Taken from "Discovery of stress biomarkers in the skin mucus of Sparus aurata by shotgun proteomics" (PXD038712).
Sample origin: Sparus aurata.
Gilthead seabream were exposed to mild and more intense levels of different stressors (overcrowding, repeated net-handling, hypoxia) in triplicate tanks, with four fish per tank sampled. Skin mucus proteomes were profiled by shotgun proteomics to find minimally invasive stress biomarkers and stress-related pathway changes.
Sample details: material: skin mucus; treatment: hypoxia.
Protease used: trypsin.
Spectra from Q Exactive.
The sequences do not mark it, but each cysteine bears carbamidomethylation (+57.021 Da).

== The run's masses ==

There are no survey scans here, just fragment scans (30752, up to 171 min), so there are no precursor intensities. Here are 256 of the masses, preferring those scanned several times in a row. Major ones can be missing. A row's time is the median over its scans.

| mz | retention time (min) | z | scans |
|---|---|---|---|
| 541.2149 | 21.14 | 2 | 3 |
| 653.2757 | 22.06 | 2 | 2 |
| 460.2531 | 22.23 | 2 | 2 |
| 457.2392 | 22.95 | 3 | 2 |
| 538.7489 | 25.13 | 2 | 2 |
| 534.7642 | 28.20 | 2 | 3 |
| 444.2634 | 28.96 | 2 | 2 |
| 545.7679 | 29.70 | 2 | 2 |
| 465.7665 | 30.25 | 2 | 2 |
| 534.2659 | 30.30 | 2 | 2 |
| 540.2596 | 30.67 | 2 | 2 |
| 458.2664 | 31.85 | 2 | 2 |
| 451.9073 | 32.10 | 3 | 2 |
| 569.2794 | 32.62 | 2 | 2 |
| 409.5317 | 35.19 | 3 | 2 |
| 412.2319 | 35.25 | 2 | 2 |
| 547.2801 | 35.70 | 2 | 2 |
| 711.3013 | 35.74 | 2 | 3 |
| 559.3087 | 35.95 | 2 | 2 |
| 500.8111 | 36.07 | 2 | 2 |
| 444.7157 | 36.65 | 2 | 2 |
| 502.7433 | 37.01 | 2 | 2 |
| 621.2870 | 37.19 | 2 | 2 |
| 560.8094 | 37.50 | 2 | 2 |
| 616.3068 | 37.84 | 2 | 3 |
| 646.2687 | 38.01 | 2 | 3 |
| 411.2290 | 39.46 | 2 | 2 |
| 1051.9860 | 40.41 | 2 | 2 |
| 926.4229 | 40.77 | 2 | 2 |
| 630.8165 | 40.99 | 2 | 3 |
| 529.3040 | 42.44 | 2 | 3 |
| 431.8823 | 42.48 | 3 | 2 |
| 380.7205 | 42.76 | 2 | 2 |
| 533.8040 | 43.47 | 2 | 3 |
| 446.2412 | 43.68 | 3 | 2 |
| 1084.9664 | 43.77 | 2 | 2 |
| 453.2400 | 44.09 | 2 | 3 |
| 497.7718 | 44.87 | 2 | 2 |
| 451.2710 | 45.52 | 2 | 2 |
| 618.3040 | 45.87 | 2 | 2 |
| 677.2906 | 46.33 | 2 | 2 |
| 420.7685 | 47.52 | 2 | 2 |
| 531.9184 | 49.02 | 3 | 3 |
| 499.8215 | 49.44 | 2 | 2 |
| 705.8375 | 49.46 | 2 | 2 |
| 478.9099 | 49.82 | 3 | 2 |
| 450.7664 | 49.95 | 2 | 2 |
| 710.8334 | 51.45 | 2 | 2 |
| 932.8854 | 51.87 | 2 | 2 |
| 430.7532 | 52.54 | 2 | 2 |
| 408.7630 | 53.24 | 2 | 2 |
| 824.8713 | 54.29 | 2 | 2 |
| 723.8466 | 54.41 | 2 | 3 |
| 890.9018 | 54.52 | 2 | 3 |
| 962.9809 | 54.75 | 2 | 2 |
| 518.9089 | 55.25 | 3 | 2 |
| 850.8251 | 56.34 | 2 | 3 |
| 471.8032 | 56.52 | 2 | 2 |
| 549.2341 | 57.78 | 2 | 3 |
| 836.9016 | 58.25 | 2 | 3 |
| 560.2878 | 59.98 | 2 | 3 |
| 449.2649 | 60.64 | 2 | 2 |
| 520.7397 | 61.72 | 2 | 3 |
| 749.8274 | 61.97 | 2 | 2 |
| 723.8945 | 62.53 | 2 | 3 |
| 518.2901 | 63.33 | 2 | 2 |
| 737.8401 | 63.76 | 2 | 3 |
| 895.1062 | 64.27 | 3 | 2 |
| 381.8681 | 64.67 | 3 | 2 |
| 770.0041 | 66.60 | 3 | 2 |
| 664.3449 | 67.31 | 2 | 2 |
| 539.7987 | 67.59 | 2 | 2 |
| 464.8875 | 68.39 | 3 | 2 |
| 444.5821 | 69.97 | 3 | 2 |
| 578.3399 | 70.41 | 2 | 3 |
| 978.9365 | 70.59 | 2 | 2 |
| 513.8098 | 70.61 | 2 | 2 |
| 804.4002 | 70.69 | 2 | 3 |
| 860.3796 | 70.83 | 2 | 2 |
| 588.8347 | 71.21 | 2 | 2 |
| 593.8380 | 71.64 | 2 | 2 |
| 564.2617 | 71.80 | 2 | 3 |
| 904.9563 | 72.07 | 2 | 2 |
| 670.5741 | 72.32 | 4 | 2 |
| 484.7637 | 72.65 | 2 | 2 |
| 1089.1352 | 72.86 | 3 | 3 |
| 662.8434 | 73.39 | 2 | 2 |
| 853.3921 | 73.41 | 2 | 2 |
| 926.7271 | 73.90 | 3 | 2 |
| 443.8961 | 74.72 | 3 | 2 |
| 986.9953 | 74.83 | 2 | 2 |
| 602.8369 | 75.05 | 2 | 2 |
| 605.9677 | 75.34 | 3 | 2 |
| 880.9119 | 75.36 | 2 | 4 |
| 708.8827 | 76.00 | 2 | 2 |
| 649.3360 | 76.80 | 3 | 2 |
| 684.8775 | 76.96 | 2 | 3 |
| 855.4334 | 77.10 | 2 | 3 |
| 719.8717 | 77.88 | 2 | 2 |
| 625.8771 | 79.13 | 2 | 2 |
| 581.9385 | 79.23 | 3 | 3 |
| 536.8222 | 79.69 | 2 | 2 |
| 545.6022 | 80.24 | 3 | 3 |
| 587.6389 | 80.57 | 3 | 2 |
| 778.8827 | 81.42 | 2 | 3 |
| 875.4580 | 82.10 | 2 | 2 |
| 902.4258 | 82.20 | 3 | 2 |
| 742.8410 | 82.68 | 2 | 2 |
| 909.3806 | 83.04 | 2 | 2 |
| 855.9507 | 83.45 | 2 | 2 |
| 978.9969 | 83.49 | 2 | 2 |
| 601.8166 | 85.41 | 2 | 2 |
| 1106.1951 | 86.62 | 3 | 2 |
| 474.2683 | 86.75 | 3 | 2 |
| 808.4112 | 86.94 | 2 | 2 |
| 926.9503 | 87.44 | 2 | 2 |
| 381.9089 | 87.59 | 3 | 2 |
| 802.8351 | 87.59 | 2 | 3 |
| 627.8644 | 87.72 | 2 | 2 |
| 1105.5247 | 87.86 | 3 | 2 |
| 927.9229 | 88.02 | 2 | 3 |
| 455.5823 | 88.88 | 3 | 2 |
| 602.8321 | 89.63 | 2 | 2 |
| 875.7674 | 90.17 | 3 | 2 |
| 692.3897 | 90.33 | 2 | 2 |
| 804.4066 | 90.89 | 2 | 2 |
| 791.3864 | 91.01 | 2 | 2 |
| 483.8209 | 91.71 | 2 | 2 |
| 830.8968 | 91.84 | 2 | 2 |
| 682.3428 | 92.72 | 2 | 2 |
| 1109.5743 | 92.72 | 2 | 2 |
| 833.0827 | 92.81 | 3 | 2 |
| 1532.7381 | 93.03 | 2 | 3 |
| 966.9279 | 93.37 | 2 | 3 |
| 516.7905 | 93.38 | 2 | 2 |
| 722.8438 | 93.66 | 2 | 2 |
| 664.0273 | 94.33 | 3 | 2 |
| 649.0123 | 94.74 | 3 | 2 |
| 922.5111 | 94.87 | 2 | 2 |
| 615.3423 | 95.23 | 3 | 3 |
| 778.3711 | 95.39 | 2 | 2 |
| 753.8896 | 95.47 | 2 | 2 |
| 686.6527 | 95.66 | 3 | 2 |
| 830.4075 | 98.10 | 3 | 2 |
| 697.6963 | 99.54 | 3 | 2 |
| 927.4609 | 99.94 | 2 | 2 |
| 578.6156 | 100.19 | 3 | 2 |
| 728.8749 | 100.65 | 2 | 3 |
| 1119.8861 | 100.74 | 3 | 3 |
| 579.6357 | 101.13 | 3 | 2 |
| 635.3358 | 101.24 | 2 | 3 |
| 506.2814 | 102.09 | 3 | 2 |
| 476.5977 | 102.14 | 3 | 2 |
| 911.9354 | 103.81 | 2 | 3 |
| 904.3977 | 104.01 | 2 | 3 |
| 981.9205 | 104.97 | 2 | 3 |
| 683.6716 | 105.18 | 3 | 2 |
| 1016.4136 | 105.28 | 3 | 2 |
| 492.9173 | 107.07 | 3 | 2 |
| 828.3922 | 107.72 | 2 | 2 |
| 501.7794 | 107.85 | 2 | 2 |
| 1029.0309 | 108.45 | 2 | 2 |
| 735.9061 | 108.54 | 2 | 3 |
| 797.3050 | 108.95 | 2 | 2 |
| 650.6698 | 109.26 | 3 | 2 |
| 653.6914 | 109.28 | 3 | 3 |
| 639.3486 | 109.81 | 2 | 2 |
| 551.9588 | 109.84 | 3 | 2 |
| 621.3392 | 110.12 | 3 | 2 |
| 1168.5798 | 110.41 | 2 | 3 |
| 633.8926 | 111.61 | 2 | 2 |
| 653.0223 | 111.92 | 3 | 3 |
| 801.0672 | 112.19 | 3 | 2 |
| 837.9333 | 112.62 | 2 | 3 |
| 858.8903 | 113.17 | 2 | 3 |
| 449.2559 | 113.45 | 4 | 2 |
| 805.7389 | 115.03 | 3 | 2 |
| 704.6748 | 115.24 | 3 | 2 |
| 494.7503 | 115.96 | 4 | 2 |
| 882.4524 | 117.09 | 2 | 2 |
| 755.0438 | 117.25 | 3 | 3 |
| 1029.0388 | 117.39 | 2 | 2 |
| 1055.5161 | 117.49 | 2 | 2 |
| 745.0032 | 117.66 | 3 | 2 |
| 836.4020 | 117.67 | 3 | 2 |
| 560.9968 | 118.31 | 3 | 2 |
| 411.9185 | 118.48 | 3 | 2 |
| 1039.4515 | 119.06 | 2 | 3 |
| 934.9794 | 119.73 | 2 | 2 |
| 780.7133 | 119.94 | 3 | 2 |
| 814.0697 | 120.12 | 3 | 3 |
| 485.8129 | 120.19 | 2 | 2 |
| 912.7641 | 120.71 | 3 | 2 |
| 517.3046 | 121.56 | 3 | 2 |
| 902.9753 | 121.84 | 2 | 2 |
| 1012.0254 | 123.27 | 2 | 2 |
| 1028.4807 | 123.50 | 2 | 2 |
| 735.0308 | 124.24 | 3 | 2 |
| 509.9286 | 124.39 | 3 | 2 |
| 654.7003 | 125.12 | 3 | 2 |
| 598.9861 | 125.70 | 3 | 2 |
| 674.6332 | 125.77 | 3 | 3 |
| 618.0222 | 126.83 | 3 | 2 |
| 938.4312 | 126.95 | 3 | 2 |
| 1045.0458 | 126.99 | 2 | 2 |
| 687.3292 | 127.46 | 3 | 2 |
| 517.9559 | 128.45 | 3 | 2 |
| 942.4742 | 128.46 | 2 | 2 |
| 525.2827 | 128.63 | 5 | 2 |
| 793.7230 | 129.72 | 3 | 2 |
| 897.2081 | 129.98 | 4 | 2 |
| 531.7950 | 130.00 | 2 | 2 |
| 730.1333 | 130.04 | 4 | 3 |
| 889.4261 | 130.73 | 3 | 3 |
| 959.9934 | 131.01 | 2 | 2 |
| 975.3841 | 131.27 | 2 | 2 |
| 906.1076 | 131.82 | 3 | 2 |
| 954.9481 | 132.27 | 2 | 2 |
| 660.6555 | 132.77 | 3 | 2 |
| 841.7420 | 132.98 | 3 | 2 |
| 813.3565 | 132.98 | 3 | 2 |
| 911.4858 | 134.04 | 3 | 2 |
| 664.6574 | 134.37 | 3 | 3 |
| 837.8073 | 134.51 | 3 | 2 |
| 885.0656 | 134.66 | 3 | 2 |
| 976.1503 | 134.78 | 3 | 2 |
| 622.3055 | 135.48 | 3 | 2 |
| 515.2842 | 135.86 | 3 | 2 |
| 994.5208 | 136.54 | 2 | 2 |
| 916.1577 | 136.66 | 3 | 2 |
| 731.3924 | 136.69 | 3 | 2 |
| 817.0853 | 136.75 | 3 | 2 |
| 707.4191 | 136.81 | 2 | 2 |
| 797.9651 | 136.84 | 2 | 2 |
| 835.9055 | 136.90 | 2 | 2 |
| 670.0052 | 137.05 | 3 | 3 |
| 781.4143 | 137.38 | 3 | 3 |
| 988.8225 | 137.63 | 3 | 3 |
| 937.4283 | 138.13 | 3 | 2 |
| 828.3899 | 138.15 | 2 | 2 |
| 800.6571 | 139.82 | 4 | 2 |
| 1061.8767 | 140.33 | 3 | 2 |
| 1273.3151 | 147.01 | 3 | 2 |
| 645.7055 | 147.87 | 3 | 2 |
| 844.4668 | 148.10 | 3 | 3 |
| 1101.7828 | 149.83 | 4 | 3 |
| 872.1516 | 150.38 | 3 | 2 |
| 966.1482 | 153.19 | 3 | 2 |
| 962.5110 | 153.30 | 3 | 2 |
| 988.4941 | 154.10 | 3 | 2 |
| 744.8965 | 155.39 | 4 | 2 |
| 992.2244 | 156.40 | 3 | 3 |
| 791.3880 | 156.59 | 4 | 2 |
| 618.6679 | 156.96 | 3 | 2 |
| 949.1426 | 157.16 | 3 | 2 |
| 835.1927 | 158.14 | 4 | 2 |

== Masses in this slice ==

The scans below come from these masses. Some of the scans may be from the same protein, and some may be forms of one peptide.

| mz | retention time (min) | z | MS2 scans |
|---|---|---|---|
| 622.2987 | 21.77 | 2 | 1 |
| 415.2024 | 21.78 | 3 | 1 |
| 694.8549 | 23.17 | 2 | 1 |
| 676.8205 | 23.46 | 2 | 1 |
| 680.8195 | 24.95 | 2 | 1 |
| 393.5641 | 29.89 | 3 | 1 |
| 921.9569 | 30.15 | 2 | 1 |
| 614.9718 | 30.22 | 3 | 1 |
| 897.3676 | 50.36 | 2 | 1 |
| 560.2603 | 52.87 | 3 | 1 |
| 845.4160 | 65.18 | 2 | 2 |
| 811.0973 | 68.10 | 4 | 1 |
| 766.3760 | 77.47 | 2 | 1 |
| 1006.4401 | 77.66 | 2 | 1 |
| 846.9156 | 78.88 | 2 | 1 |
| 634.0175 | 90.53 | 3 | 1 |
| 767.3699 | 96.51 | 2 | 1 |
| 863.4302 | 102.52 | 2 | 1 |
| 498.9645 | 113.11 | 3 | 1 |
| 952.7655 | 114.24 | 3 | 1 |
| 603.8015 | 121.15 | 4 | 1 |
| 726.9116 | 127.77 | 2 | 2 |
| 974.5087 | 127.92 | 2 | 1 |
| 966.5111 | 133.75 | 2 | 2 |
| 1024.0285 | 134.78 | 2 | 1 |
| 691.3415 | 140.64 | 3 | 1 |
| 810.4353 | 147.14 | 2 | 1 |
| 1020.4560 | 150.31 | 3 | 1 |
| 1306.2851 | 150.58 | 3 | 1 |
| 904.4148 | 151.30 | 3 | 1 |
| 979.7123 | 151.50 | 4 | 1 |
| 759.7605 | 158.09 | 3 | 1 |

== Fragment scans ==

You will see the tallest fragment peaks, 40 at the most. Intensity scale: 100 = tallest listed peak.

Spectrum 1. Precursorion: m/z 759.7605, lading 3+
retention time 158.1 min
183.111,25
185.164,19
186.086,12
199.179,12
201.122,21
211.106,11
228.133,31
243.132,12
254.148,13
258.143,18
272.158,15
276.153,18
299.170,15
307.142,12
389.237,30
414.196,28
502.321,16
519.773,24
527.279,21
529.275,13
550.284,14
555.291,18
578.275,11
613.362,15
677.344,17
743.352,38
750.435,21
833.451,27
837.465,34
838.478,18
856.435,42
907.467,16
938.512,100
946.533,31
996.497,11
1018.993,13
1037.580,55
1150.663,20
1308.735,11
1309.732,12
Peak identities: y2 = 276.15, y3 = 389.24, y4 = 502.32, y6 = 750.44, y7 = 837.47, y8 = 938.51, y9 = 1037.58, y10 = 1150.66, y12 = 1308.74, b2 = 228.13, b3 = 299.17, b4 = 414.20, b5 = 527.28, b7 = 743.35, b8 = 856.44, y2-H2O = 258.14, b2-NH3 = 211.11, internal IS-H2O = 183.11, internal NA = 186.09, internal IS = 201.12, internal IE = 243.13, internal ISA-H2O = 254.15, internal ISA = 272.16, y12 13C = 1309.73
Peptide call: LNADITDIISALVTSTFIIEK
Confidence: very high, 99%

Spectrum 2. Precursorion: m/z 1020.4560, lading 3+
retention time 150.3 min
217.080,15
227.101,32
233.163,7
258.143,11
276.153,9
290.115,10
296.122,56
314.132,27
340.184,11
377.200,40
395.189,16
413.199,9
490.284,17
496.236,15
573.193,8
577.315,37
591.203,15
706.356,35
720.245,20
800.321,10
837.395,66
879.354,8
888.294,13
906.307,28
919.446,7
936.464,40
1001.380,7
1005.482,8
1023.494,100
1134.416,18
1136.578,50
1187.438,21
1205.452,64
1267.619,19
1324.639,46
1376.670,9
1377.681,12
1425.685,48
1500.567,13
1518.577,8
Peak identities: y2 = 276.15, y3 = 377.20, y4 = 490.28, y5 = 577.32, y6 = 706.36, y7 = 837.40, y8 = 936.46, y9 = 1023.49, y10 = 1136.58, y11 = 1267.62, y12 = 1324.64, y13 = 1425.69, b2 = 217.08, b6 = 591.20, b7 = 720.25, b9 = 906.31, b11 = 1134.42, b12 = 1205.45, y2-H2O = 258.14, y9-H2O = 1005.48, b6-H2O = 573.19, b9-H2O = 888.29, b10-H2O = 1001.38, b12-H2O = 1187.44, internal TGM = 290.12, internal AP[+15.9949]E-H2O = 296.12, internal AP[+15.9949]E = 314.13, internal IDAP[+15.9949] = 413.20
Peptide call: TDMGGEEGEIDAP[+15.9949]ESVTGMLSVMESLTEK at M+1
Confidence: very high, 99%

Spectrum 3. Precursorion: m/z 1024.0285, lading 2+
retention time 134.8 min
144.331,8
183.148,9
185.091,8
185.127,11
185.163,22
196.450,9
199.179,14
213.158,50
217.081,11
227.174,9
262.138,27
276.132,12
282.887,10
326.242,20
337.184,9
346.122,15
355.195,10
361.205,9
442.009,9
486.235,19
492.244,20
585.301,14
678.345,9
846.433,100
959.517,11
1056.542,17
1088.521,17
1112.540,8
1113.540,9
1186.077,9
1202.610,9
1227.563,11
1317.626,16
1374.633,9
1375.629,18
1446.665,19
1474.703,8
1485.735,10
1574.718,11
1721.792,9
Peak identities: y2 = 262.14, y3 = 361.21, y4 = 492.24, y6 = 678.35, y8 = 846.43, y9 = 959.52, y11 = 1202.61, y12 = 1317.63, y13 = 1446.67, y14 = 1574.72, y15 = 1721.79, b2 = 213.16, b3 = 326.24, b9 = 1088.52, a2 = 185.16, internal LI-CO = 199.18, internal LI = 227.17, internal FQ = 276.13, internal PASV = 355.20, internal PASVM = 486.24, internal PASVMV = 585.30
Peptide call: VLIFQEDNEIPASVMVKD
Confidence: very high, 99%

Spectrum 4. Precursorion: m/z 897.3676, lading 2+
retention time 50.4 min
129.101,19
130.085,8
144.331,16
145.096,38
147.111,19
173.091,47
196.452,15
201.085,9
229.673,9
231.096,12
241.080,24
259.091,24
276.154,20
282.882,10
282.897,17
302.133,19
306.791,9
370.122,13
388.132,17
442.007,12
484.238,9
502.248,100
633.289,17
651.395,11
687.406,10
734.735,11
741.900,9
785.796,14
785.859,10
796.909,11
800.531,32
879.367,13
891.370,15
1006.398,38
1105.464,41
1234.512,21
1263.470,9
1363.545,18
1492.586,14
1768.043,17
Peak identities: y1 = 147.11, y2 = 276.15, y4 = 502.25, y5 = 633.29, y7 = 891.37, y8 = 1006.40, y9 = 1105.46, y10 = 1234.51, y11 = 1363.55, y12 = 1492.59, b2 = 173.09, b3 = 302.13, y1-H2O = 129.10, y1-NH3 = 130.09, y4-H2O = 484.24, a2 = 145.10, internal AE = 201.09, internal EE-CO = 231.10, internal EE-H2O = 241.08, internal EE = 259.09, internal EEE-H2O = 370.12, internal EEE = 388.13
Peptide call: TAEEEEVDEEMPEEK
Confidence: very high, 99%

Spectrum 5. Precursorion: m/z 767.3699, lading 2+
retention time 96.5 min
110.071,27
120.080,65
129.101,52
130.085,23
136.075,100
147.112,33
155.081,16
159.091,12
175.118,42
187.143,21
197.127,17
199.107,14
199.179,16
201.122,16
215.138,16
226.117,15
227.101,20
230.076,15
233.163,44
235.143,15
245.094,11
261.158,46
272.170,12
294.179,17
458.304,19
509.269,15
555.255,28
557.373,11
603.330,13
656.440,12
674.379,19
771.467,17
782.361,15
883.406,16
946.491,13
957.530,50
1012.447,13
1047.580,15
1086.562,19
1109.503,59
Peak identities: y1 = 175.12, y4 = 458.30, y5 = 557.37, y6 = 656.44, y7 = 771.47, y9 = 957.53, y10 = 1086.56, b2-H2O = 155.08
Peptide call: ATDCEGEDVVGLLR
Confidence: high, 90%

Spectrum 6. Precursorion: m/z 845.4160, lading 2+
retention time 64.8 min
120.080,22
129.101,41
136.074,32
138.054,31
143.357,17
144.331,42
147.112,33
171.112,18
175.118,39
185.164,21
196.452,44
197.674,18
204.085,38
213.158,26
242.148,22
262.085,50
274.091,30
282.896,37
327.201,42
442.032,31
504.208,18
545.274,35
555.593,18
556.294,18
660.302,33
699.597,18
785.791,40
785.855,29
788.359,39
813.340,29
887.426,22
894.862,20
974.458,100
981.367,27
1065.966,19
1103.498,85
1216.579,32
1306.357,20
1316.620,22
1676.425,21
Peak identities: y1 = 175.12, y4 = 545.27, y5 = 660.30, y6 = 788.36, y7 = 887.43, y8 = 974.46, y9 = 1103.50, y10 = 1216.58, b2 = 213.16, b3 = 327.20, a2 = 185.16, internal NM[+15.9949]LE = 504.21
Peptide call: LVNM[+15.9949]LESVQDNQQR
Confidence: very high, 99%

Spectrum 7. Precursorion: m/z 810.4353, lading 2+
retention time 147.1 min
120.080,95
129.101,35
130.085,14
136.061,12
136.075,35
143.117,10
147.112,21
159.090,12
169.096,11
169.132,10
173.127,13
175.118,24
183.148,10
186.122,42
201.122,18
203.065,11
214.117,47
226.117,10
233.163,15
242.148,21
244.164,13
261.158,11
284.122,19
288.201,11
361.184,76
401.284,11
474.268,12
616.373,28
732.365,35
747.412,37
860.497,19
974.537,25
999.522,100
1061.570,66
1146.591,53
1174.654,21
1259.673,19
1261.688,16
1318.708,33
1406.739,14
Peak identities: y1 = 175.12, y6 = 732.37, y9 = 999.52, y10 = 1146.59, y11 = 1259.67, y12 = 1406.74, b2 = 214.12, b3 = 361.18, b4 = 474.27, a2 = 186.12, internal SL-CO = 173.13, internal SL = 201.12, internal FI-CO = 233.16, internal FI = 261.16, immonium F = 120.08
Peptide call: NVFIFPGIPSLMER
Confidence: high, 90%

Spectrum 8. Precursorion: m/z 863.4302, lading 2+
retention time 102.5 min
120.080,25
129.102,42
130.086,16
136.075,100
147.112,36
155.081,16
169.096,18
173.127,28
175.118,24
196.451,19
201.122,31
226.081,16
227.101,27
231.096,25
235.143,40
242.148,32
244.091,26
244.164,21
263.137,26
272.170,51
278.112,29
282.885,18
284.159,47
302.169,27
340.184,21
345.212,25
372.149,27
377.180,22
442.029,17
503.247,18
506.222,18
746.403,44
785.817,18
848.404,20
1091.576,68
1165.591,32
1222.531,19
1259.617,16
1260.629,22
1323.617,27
Peak identities: no ion series assigned
Peptide call: none found

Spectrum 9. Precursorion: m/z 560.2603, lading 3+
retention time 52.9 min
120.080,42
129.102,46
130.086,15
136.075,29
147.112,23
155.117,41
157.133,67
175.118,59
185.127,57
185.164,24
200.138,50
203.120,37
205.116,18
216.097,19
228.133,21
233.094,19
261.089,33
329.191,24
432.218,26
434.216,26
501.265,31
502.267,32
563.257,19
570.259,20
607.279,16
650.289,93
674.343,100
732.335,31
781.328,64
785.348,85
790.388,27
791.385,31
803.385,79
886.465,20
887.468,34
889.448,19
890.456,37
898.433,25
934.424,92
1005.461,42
Peak identities: y1 = 175.12, y3 = 434.22, y4 = 563.26, y5 = 650.29, y6 = 781.33, y12++ = 732.34, b2 = 216.10, b7 = 785.35, b8 = 898.43
Peptide call: SQSRPNDIMSEVCR
Confidence: very high, 99%

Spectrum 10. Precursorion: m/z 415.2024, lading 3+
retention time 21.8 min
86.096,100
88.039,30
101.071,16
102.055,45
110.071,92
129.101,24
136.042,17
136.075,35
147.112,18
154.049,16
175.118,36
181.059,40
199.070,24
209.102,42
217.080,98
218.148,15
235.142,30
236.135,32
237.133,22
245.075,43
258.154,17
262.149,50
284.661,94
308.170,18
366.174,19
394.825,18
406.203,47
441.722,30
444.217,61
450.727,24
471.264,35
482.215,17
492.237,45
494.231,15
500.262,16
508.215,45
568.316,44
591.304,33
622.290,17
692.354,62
Peak identities: y1 = 175.12, y2 = 262.15, y4 = 492.24, y5 = 591.30, y6 = 692.35, y8++ = 450.73, y9++ = 500.26, b2 = 245.08, y7-H2O++ = 406.20, y8-H2O++ = 441.72, a1 = 88.04, a2 = 217.08, internal AH = 209.10, internal VAH = 308.17, immonium E = 102.06, immonium H = 110.07
Peptide call: DEVAHTVTESR
Confidence: very high, 99%

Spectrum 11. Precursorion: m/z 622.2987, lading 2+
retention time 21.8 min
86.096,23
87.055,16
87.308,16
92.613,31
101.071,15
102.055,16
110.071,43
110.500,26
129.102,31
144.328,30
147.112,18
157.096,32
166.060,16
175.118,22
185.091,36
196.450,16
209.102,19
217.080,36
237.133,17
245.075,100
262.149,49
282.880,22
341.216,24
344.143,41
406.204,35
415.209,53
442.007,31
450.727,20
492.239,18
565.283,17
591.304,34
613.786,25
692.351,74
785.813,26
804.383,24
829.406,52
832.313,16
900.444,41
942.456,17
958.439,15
The same neutral mass as scan 10, in a different charge state and at about the same time. The peaks in common include that scan's b2, y1, y2, y4, y5, y6 and y8++.
Peak identities: y1 = 175.12, y2 = 262.15, y4 = 492.24, y5 = 591.30, y6 = 692.35, y7 = 829.41, y7++ = 415.21, y8 = 900.44, y8++ = 450.73, b2 = 245.08, b3 = 344.14, y7-H2O++ = 406.20, a2 = 217.08, precursor-NH3++ = 613.79, internal AH = 209.10, immonium E = 102.06, immonium H = 110.07
Peptide call: DEVAHTVTESR
Confidence: very high, 99%

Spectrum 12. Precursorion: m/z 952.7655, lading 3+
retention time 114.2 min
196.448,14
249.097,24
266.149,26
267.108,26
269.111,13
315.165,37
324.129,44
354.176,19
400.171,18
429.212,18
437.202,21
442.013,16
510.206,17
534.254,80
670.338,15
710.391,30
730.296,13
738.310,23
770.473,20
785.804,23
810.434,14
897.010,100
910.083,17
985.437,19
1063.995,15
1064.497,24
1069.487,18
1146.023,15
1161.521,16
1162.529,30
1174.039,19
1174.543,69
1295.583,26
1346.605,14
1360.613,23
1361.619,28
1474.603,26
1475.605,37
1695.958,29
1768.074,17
Peak identities: y7 = 710.39, y11 = 1174.54, y12 = 1360.61, y20++ = 1064.00, y22++ = 1174.04, y24++ = 1295.58, b2 = 267.11, b3 = 324.13, b4 = 510.21, b6 = 730.30, b2-H2O = 249.10, y20++ 13C = 1064.50, y12 13C = 1361.62
Peptide call: [+42.0106]-SHGWGYGPTNGPDKWGDEYPVANGPR
Confidence: high, 90%

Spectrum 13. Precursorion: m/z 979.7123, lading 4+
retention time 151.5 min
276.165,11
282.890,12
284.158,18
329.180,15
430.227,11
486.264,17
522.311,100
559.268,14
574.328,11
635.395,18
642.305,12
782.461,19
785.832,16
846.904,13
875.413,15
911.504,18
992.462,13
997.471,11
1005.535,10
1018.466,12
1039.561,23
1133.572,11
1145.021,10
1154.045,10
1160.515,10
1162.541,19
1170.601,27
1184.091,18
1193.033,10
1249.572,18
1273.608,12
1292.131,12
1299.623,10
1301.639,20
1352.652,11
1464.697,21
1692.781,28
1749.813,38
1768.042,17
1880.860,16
Peak identities: y4 = 522.31, y5 = 635.40, y6 = 782.46, y7 = 911.50, y8 = 1039.56, y22+++ = 875.41, b4 = 430.23, b3-H2O = 284.16, internal TLN = 329.18
Peptide call: STLQNTTTEGMQTTLNTNLMGPM[+15.9949]YMTQEFLPHLR
Confidence: very low, 20%
Next best: STLQNTTTEGMQTTLNTNLMGPMYM[+15.9949]TQEFLPHLR, very low, 15%; STLQNTTTEGMQTTLNTNLM[+15.9949]GPMYMTQEFLPHLR, very low, 15%; STLQNTTTEGM[+15.9949]QTTLNTNLMGPMYMTQEFLPHLR, very low, 10%
The fragments leave the site open.

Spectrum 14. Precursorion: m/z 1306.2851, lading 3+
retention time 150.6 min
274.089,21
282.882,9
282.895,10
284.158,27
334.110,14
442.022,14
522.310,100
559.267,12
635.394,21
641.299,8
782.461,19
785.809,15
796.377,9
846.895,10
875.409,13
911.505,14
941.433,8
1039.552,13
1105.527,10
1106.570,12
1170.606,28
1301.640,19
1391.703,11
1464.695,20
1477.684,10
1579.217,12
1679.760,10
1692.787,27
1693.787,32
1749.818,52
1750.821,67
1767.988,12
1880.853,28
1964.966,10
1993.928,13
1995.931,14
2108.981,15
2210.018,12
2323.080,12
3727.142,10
Peak identities: y4 = 522.31, y5 = 635.39, y6 = 782.46, y7 = 911.51, y8 = 1039.55, y16 = 1995.93, y29++ = 1679.76, b5 = 559.27, b3-H2O = 284.16
Peptide call: STLQETTAEGMQTTLNTNLM[+15.9949]GPM[+15.9949]YMTQEFLPHLR
Confidence: very low, 15%
Next best: STLQETTAEGMQTTLNTNLMGPM[+15.9949]YM[+15.9949]TQEFLPHLR, very low, 15%; STLQETTAEGMQTTLNTNLM[+15.9949]GPMYM[+15.9949]TQEFLPHLR, very low, 15%
The fragments leave the site open.

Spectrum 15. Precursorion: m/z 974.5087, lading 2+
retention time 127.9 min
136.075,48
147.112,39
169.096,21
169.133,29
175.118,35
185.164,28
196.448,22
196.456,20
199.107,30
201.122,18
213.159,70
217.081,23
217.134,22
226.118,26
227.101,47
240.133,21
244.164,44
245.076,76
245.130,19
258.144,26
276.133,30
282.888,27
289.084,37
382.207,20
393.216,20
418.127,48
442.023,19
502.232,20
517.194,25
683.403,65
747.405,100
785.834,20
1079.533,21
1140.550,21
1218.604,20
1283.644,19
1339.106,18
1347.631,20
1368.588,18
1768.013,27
Against scan 3, this peptide measures about 99.04 Da lighter. Recurring here: that scan's b2. Moved by the same mass: that scan's y8 to 747.41 (y7 here), y12 to 1218.60 (y11 here), y13 to 1347.63 (y12 here).
Peak identities: y1 = 147.11, y3 = 393.22, y7 = 747.41, y11 = 1218.60, y12 = 1347.63, b2 = 213.16, y7-CH4SO = 683.40, y12-CH4SO = 1283.64, a2 = 185.16, internal ASV-H2O = 240.13, internal ASV = 258.14, internal PASVM[+15.9949] = 502.23
Peptide call: VLIFQEDNEIPASVM[+15.9949]VK
Confidence: high, 90%

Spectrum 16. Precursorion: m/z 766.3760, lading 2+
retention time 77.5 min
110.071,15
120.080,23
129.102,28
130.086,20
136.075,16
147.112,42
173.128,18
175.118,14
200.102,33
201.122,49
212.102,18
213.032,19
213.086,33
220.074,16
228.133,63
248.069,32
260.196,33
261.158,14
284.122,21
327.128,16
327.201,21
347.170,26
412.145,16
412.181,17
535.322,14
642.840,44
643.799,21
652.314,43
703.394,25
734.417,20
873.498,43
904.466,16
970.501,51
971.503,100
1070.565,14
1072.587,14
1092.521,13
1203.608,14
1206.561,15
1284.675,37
Peak identities: y1 = 147.11, y2 = 260.20, y6 = 703.39, y8 = 873.50, y10 = 1072.59, y12 = 1284.68, y12++ = 642.84, b2 = 248.07, y1-H2O = 129.10, y1-NH3 = 130.09, a2 = 220.07, internal PDA = 284.12, internal PDAQ = 412.18
Peptide call: SCPDAQGISIQDLK
Confidence: high, 90%

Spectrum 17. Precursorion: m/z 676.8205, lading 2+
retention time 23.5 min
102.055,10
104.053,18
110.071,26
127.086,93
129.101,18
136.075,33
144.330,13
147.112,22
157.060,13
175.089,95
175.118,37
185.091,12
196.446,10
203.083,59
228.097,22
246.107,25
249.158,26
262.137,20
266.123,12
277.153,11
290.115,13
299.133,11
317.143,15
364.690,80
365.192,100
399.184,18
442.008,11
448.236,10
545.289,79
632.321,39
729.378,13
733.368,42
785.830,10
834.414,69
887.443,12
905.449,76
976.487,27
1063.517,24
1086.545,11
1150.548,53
Peak identities: y1 = 147.11, y2 = 262.14, y4 = 448.24, y5 = 545.29, y6 = 632.32, y7 = 733.37, y8 = 834.41, y9 = 905.45, y10 = 976.49, y11 = 1063.52, y12 = 1150.55, b2 = 203.08, b3 = 290.12, y1-H2O = 129.10, y9-H2O = 887.44, a2 = 175.09, internal SP = 185.09, internal SSA-H2O = 228.10, internal SSA = 246.11, internal SSAA = 317.14, internal PSVD = 399.18, immonium M = 104.05
Peptide call: AMSSAATTSPSVDK
Confidence: very high, 99%

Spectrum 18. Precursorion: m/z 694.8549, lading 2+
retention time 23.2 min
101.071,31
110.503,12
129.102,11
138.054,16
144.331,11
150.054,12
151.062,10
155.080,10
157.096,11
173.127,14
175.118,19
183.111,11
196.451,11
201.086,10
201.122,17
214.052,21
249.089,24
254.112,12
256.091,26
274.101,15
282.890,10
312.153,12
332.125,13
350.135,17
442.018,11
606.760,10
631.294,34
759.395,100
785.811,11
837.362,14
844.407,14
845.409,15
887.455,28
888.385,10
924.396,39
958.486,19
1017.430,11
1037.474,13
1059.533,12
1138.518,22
Peak identities: y1 = 175.12, y7 = 759.40, y8 = 887.46, y9 = 958.49, y10 = 1059.53, b2 = 201.12, b2-H2O = 183.11, b3-H2O = 312.15, a2 = 173.13, immonium Q = 101.07
Peptide call: VTETAQPVSTEAR
Confidence: very high, 99%
Further peaks fit a co-eluting peptide: TM[+15.9949]TLSDSTNTGSR (2+, m/z 693.81): b2 = 249.09, b3 = 350.14, y8 = 837.36, y9 = 924.40, y10 = 1037.47, y11 = 1138.52

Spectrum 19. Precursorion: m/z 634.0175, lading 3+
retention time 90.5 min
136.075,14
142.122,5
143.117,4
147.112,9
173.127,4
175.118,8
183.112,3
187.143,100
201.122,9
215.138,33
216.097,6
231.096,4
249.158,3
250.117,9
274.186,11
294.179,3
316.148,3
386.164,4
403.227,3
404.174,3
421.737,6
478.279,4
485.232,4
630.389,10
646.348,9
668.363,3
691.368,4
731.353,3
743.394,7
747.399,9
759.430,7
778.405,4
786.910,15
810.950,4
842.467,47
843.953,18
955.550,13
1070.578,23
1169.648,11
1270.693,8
Peak identities: no ion series assigned
Peptide call: unknown

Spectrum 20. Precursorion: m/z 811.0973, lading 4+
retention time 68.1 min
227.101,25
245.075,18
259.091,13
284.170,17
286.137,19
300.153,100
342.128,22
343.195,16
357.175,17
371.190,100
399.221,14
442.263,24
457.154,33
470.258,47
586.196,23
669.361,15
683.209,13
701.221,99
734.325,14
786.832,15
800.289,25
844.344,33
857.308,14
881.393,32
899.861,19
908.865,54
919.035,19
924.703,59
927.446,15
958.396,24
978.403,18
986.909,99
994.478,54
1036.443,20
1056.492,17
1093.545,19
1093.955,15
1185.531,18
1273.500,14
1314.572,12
Peak identities: y2 = 284.17, y5 = 669.36, y7 = 927.45, y8 = 1056.49, y9 = 1185.53, y10 = 1314.57, y12++ = 786.83, y13++ = 844.34, y14++ = 908.87, y15++ = 958.40, y16++ = 986.91, y17++ = 1036.44, y18++ = 1093.96, y21++ = 1273.50, y23+++ = 924.70, b3 = 300.15, b4 = 371.19, b5 = 470.26, y14-H2O++ = 899.86, y16-NH3++ = 978.40, a4 = 343.20, a5 = 442.26, internal PE = 227.10, internal ED = 245.08, internal EE = 259.09, internal GVE = 286.14, internal PED = 342.13, internal DLAV = 399.22, internal PEDD = 457.15, internal PEDDE = 586.20, internal PEDDED = 701.22
Peptide call: ADLAVPEDDEDVGVEDEEEEEEEKEQHK
Confidence: very high, 99%

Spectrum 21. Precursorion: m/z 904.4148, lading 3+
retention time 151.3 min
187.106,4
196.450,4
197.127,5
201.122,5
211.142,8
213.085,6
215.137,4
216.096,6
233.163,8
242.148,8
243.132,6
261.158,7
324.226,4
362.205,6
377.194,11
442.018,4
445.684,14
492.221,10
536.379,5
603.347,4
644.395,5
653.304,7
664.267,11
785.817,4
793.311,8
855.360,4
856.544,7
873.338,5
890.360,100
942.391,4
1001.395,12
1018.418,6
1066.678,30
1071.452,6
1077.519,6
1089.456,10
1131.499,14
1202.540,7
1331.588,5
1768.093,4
Peak identities: y3 = 377.19, y4 = 492.22, y6 = 664.27, y7 = 793.31, y8 = 890.36, y8++ = 445.68, y9 = 1018.42, y10 = 1131.50, b2 = 261.16, b3 = 362.21, b6 = 603.35, b10 = 1077.52, y8-NH3 = 873.34, y9-NH3 = 1001.40, a2 = 233.16, internal LQ = 242.15
Peptide call: LFTAGIDLMDMASDVLQPEGDDMAR
Confidence: high, 90%
Further peaks fit a co-eluting peptide: AVMDHVSDSFLETNVPLLVLIEAAK (3+, m/z 904.48): y6 = 644.40, b6 = 653.30, b8 = 855.36, y8 = 856.54, b9 = 942.39, y10 = 1066.68, b10 = 1089.46, b11 = 1202.54, b12 = 1331.59

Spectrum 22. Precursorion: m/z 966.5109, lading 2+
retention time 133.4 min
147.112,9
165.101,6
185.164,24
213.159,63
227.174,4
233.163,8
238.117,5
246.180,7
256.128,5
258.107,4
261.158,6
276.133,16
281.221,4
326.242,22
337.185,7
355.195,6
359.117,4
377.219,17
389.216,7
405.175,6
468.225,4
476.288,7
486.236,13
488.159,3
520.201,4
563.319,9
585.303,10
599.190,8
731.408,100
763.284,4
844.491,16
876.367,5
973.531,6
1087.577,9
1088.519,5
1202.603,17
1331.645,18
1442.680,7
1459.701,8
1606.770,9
Against scan 15, this peptide measures about 16.00 Da lighter. The peaks in common include scan 15's b2 and y1. Shifted by that mass: scan 15's y3 to 377.22, y7 to 731.41, y11 to 1202.60, y12 to 1331.65.
Peak identities: y1 = 147.11, y2 = 246.18, y3 = 377.22, y4 = 476.29, y5 = 563.32, y7 = 731.41, y8 = 844.49, y9 = 973.53, y10 = 1087.58, y11 = 1202.60, y12 = 1331.65, y13 = 1459.70, y14 = 1606.77, b2 = 213.16, b3 = 326.24, b9 = 1088.52, y13-NH3 = 1442.68, a2 = 185.16, internal LI = 227.17, internal IF-CO = 233.16, internal PAS-H2O = 238.12, internal PAS = 256.13, internal QE = 258.11, internal IF = 261.16, internal FQ = 276.13, internal PASV = 355.20, internal EDN = 359.12, internal IFQ = 389.22, internal FQE = 405.18, internal PASVM = 486.24, internal EDNE = 488.16, internal FQED = 520.20, internal PASVMV = 585.30
Peptide call: VLIFQEDNEIPASVMVK
Confidence: very high, 99%

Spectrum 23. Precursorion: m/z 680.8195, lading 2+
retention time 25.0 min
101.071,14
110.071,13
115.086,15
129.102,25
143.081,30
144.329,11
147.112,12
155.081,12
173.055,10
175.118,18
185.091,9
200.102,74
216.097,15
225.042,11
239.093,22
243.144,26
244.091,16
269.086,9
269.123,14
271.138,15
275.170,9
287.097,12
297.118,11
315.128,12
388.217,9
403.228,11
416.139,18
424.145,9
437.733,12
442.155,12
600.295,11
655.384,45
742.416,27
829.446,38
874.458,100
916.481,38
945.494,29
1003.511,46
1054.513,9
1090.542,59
Peak identities: y1 = 147.11, y3 = 275.17, y4 = 403.23, y9 = 874.46, y9++ = 437.73, y10 = 945.49, b2 = 173.06, b3 = 287.10, b4 = 416.14, y1-H2O = 129.10, b3-H2O = 269.09, internal NEA-H2O = 297.12, internal NEA = 315.13, internal PSSSLQ = 600.30, immonium Q = 101.07
Peptide call: DGNEAPSSSLQAGK
Confidence: very high, 99%
Further peaks fit a co-eluting peptide: AAGASSSSSPAQLAR (2+, m/z 680.84): b2 = 143.08, y1 = 175.12, b3 = 200.10, b4 = 271.14, y6 = 655.38, y7 = 742.42, y8 = 829.45, y9 = 916.48, y10 = 1003.51, y11 = 1090.54

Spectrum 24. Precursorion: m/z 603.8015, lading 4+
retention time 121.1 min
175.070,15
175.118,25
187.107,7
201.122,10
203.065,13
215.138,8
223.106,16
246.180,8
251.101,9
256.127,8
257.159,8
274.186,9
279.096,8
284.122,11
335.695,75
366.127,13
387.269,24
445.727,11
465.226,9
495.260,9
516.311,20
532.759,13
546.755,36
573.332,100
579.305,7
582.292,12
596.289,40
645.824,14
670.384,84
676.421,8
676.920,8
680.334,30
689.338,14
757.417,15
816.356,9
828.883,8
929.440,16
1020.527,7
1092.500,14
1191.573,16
Peak identities: y1 = 175.12, y2 = 274.19, y3 = 387.27, y4 = 516.31, y5 = 573.33, y6 = 670.38, y6++ = 335.70, y7 = 757.42, b2 = 203.07, b7 = 816.36, b8 = 929.44, b8++ = 465.23, b9 = 1092.50, b9++ = 546.76, b10 = 1191.57, b10++ = 596.29, b11++ = 645.82, b12++ = 689.34, y2-NH3 = 257.16, b12-H2O++ = 680.33, a2 = 175.07, internal VS = 187.11, internal SY-CO = 223.11, internal SY = 251.10, internal YD = 279.10, internal PGE = 284.12, internal SYD = 366.13
Peptide call: DSPLEHHLYVVSYDSPGEIVR
Confidence: very high, 99%

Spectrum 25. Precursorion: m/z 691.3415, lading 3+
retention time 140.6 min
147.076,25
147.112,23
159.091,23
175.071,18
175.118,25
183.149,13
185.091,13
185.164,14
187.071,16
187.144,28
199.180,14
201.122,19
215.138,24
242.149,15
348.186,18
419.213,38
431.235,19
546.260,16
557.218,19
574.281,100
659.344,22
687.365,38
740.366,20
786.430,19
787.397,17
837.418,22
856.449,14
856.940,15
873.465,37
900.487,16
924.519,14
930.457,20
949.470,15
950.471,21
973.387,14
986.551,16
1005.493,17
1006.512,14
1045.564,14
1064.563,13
Peak identities: y1 = 147.11, y3 = 348.19, y5 = 574.28, y6 = 687.37, y7 = 786.43, y8 = 873.47, y9 = 986.55, b8 = 973.39, internal PSQED = 557.22, immonium W = 159.09
Peptide call: ETPSQEDWLISVLPENSK
Confidence: high, 90%

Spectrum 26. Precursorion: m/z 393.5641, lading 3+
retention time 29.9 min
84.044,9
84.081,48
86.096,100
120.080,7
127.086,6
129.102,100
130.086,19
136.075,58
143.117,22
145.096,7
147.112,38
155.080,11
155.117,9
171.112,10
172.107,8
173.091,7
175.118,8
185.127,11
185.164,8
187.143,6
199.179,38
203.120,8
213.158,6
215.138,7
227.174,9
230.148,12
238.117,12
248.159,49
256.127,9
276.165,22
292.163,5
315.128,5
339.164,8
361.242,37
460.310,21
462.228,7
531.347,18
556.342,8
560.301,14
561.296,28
Peak identities: y1 = 147.11, y2 = 248.16, y3 = 361.24, y4 = 460.31, y5 = 531.35, b2 = 292.16, y1-H2O = 129.10, y1-NH3 = 130.09, y2-H2O = 230.15, internal PG-CO = 127.09, internal AV-CO = 143.12, internal TA-CO = 145.10, internal PG = 155.08, internal AV = 171.11, internal TA = 173.09, internal VL-CO = 185.16, internal LT-CO = 187.14, internal VL = 213.16, internal LT = 215.14, internal PGT-H2O = 238.12, internal PGT = 256.13, immonium K-NH3 = 84.08, immonium L/I = 86.10, immonium Y = 136.08
Peptide call: YKPGTTAVLTK
Confidence: very high, 99%

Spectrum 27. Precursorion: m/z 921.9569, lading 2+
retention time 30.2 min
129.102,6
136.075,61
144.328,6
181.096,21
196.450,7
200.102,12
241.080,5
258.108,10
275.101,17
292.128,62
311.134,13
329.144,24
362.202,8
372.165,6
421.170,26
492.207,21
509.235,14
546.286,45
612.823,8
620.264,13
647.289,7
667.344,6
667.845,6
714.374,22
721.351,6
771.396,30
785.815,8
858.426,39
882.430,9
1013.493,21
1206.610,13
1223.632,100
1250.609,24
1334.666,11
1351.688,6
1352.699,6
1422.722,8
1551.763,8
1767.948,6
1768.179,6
Peak identities: y3 = 362.20, y5 = 546.29, y7 = 714.37, y8 = 771.40, y10 = 1013.49, y12 = 1223.63, y13 = 1351.69, y14 = 1422.72, y15 = 1551.76, b2 = 292.13, b3 = 421.17, b4 = 492.21, b5 = 620.26, y1-H2O = 129.10, y9-NH3 = 882.43, y12-NH3 = 1206.61, y13-NH3 = 1334.67, y13-H2O++ = 667.34, b2-NH3 = 275.10, internal AQ = 200.10, internal QE = 258.11, internal QEA-H2O = 311.13, internal QEA = 329.14, immonium Y = 136.08, y13-H2O++ 13C = 667.85, y13 13C = 1352.70
Peptide call: YQEAQPINQGPAPSSQK
Confidence: very high, 99%

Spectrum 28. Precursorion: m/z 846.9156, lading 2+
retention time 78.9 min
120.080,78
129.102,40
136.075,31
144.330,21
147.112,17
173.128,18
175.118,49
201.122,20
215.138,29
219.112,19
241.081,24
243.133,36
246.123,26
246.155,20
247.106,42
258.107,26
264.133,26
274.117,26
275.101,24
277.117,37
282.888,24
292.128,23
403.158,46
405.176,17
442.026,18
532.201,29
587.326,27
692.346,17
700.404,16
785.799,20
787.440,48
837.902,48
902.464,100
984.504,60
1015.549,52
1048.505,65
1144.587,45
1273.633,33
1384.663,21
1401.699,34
Peak identities: y1 = 175.12, y2 = 246.16, y5 = 587.33, y6 = 700.40, y7 = 787.44, y8 = 902.46, y9 = 1015.55, y10 = 1144.59, y11 = 1273.63, y12 = 1401.70, b2 = 292.13, y12-NH3 = 1384.66, y12-H2O++ = 692.35, b2-H2O = 274.12, b2-NH3 = 275.10, b3-NH3 = 403.16, b4-NH3 = 532.20, a2 = 264.13, precursor-H2O++ = 837.90, internal SL-CO = 173.13, internal SL = 201.12, internal EI-CO = 215.14, internal EI = 243.13, internal QE = 258.11, immonium Y = 136.08
Peptide call: QYQEEIDSLNQVAR
Confidence: very high, 99%

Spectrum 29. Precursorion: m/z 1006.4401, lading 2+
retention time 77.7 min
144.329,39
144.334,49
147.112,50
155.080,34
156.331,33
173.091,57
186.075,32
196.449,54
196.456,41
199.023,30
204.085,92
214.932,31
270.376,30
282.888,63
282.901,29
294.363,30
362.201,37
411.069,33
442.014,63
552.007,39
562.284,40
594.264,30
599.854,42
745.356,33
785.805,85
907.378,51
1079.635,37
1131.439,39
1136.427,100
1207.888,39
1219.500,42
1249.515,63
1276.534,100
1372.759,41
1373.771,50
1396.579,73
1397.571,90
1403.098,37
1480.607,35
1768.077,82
Peak identities: y1 = 147.11, y3 = 362.20, y5 = 562.28, y10 = 1136.43, y11 = 1249.52, y12 = 1396.58, b2 = 173.09, b2-H2O = 155.08, y12 13C = 1397.57
Peptide call: ATIDSQFLDDNDDAESQK
Confidence: high, 90%

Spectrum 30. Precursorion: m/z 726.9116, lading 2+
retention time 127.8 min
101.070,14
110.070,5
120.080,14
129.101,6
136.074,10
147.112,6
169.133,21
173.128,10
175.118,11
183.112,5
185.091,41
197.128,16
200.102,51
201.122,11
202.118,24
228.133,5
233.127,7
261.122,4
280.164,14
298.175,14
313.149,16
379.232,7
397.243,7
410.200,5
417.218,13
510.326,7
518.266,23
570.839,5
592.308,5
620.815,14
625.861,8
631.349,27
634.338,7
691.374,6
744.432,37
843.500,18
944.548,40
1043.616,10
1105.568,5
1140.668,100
Peak identities: y1 = 175.12, y4 = 417.22, y5 = 518.27, y6 = 631.35, y7 = 744.43, y8 = 843.50, y9 = 944.55, y10 = 1043.62, y11 = 1140.67, y11++ = 570.84, b2 = 185.09, b3 = 313.15, b4 = 410.20, y12-H2O++ = 625.86, b6-H2O = 592.31, b7-H2O = 691.37, internal PV-CO = 169.13, internal VT-CO = 173.13, internal VT-H2O = 183.11, internal PV = 197.13, internal AQ = 200.10, internal VT = 201.12, internal PVT-H2O = 280.16, internal PVT = 298.18, internal PVTV = 397.24, internal PVTVL = 510.33, immonium Q = 101.07
Peptide call: [+42.0106]-AAQPVTVLITGANR
Confidence: very high, 99%

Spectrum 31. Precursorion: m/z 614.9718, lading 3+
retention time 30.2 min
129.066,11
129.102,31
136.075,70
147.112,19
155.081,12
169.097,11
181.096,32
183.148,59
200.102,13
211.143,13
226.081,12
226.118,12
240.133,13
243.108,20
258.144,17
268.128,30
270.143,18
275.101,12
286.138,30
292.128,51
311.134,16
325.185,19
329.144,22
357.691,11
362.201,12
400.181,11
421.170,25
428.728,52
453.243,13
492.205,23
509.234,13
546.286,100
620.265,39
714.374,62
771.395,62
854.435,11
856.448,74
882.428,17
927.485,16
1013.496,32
Same neutral mass as scan 27, at another charge and at about the same time. Recurring here: scan 27's b3, b4, b5, y3, y5, y7, y8 and y10.
Peak identities: y1 = 147.11, y3 = 362.20, y5 = 546.29, y7 = 714.37, y7++ = 357.69, y8 = 771.40, y10 = 1013.50, b2 = 292.13, b3 = 421.17, b4 = 492.21, b5 = 620.27, y1-H2O = 129.10, y2-NH3 = 258.14, y9-NH3 = 882.43, b2-NH3 = 275.10, internal GP = 155.08, internal PA = 169.10, internal PI-CO = 183.15, internal AQ = 200.10, internal PI = 211.14, internal QP = 226.12, internal NQ = 243.11, internal QEA-H2O = 311.13, internal PIN = 325.19, internal QEA = 329.14, internal PSSQ = 400.18, internal QPIN = 453.24, immonium Y = 136.08
Peptide call: YQEAQPINQGPAPSSQK
Confidence: very high, 99%

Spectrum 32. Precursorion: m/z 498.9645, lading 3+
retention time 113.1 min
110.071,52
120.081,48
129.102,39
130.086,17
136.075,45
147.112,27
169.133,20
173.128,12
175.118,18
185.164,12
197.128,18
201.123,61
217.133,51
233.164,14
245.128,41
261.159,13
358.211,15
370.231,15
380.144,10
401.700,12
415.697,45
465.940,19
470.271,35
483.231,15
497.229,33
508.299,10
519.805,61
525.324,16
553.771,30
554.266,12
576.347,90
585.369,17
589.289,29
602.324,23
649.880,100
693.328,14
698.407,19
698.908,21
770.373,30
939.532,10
Peak identities: y1 = 175.12, y4 = 525.32, y6++ = 370.23, y8 = 939.53, y8++ = 470.27, y9++ = 519.81, y10++ = 576.35, y11++ = 649.88, y12++ = 698.41, y12+++ = 465.94, b2 = 197.13, y4-NH3 = 508.30, a2 = 169.13, internal PFL = 358.21, immonium F = 120.08, y12++ 13C = 698.91
Peptide call: VPFLVAETLPRPR
Confidence: very high, 99%

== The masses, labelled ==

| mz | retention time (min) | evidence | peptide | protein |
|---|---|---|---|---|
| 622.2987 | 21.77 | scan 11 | DEVAHTVTESR | AKT2 |
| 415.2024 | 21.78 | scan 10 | DEVAHTVTESR | AKT2 |
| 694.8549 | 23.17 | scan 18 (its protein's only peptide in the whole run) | VTETAQPVSTEAR | Uncharacterized protein (A0A671YAG6) (rests on one peptide) |
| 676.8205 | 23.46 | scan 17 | AMSSAATTSPSVDK | PPP2R5E |
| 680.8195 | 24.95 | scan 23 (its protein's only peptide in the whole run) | DGNEAPSSSLQAGK | RBM28 (rests on one peptide) |
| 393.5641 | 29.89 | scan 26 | YKPGTTAVLTK | PSMB10 |
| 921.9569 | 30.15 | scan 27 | YQEAQPINQGPAPSSQK | CTNND1 |
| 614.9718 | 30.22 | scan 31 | YQEAQPINQGPAPSSQK | CTNND1 |
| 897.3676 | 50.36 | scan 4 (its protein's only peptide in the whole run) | TAEEEEVDEEMPEEK | Protein Ycf2-like (A0A671U342) (rests on one peptide) |
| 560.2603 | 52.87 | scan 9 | SQSRPNDIMSEVCR | PRKAA1 |
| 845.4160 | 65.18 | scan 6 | LVNM[+15.9949]LESVQDNQQR | CAVIN2 |
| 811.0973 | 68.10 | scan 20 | ADLAVPEDDEDVGVEDEEEEEEEKEQHK | CAVIN2 |
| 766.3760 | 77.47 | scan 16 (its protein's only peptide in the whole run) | SCPDAQGISIQDLK | RPA2 (rests on one peptide) |
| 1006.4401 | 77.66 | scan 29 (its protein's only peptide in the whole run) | ATIDSQFLDDNDDAESQK | SLC38A4 (rests on one peptide) |
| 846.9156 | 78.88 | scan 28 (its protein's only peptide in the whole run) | QYQEEIDSLNQVAR | FGFR1OP2 (rests on one peptide) |
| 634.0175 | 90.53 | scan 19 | unassigned | - |
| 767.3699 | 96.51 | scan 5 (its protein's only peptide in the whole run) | ATDCEGEDVVGLLR | HKDC1 (rests on one peptide) |
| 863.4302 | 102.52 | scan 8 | unassigned | - |
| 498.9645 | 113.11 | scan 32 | VPFLVAETLPRPR | PRKAA1 |
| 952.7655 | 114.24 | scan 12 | [+42.0106]-SHGWGYGPTNGPDKWGDEYPVANGPR | cahz |
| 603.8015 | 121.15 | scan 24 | DSPLEHHLYVVSYDSPGEIVR | DPP9 |
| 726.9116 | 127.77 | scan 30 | [+42.0106]-AAQPVTVLITGANR | C-factor-like (A0A671YWK5) |
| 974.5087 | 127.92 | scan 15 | VLIFQEDNEIPASVM[+15.9949]VK | CAVIN2 |
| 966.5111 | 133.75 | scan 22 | VLIFQEDNEIPASVMVK | CAVIN2 |
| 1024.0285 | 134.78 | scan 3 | VLIFQEDNEIPASVMVKD | CAVIN2 |
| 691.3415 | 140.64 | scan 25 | ETPSQEDWLISVLPENSK | XPNPEP1 |
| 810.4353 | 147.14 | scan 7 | NVFIFPGIPSLMER | FLAD1 |
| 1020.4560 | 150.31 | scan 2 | TDMGGEEGEIDAP[+15.9949]ESVTGMLSVMESLTEK at M+1 | C-factor-like (A0A671YWK5) |
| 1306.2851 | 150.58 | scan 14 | STLQETTAEGMQTTLNTNLM[+15.9949]GPM[+15.9949]YMTQEFLPHLR (only a guess) | C-factor-like (A0A671YWK5), if the peptide is right |
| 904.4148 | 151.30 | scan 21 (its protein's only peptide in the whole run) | LFTAGIDLMDMASDVLQPEGDDMAR | ECH1 (rests on one peptide) |
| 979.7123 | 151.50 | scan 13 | STLQNTTTEGMQTTLNTNLMGPM[+15.9949]YMTQEFLPHLR (only a guess) | a variant or close relative of C-factor-like (A0A671YWK5), if the peptide is right |
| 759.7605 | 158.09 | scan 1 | LNADITDIISALVTSTFIIEK | Signal transducer and activator of transcription (A0A671V3S9) |

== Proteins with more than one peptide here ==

- Scans 2 and 30: 2 peptides of C-factor-like (LOC115575889, A0A671YWK5). These scans cover residues 2-15 and 204-232 of its 247 residues. Scans 13 and 14 may belong here too.
- Scans 3, 6, 15, 20 and 22: 4 peptides of Caveolae associated protein 2a (CAVIN2, A0A671W2Q9). These scans cover residues 90-103, 182-199 and 423-450 of its 503 residues.
- Scans 9 and 32: 2 peptides of 5'-AMP-activated protein kinase catalytic subunit alpha-1 (PRKAA1, A0A671W2A7). These scans cover residues 373-385 and 412-425 of its 571 residues.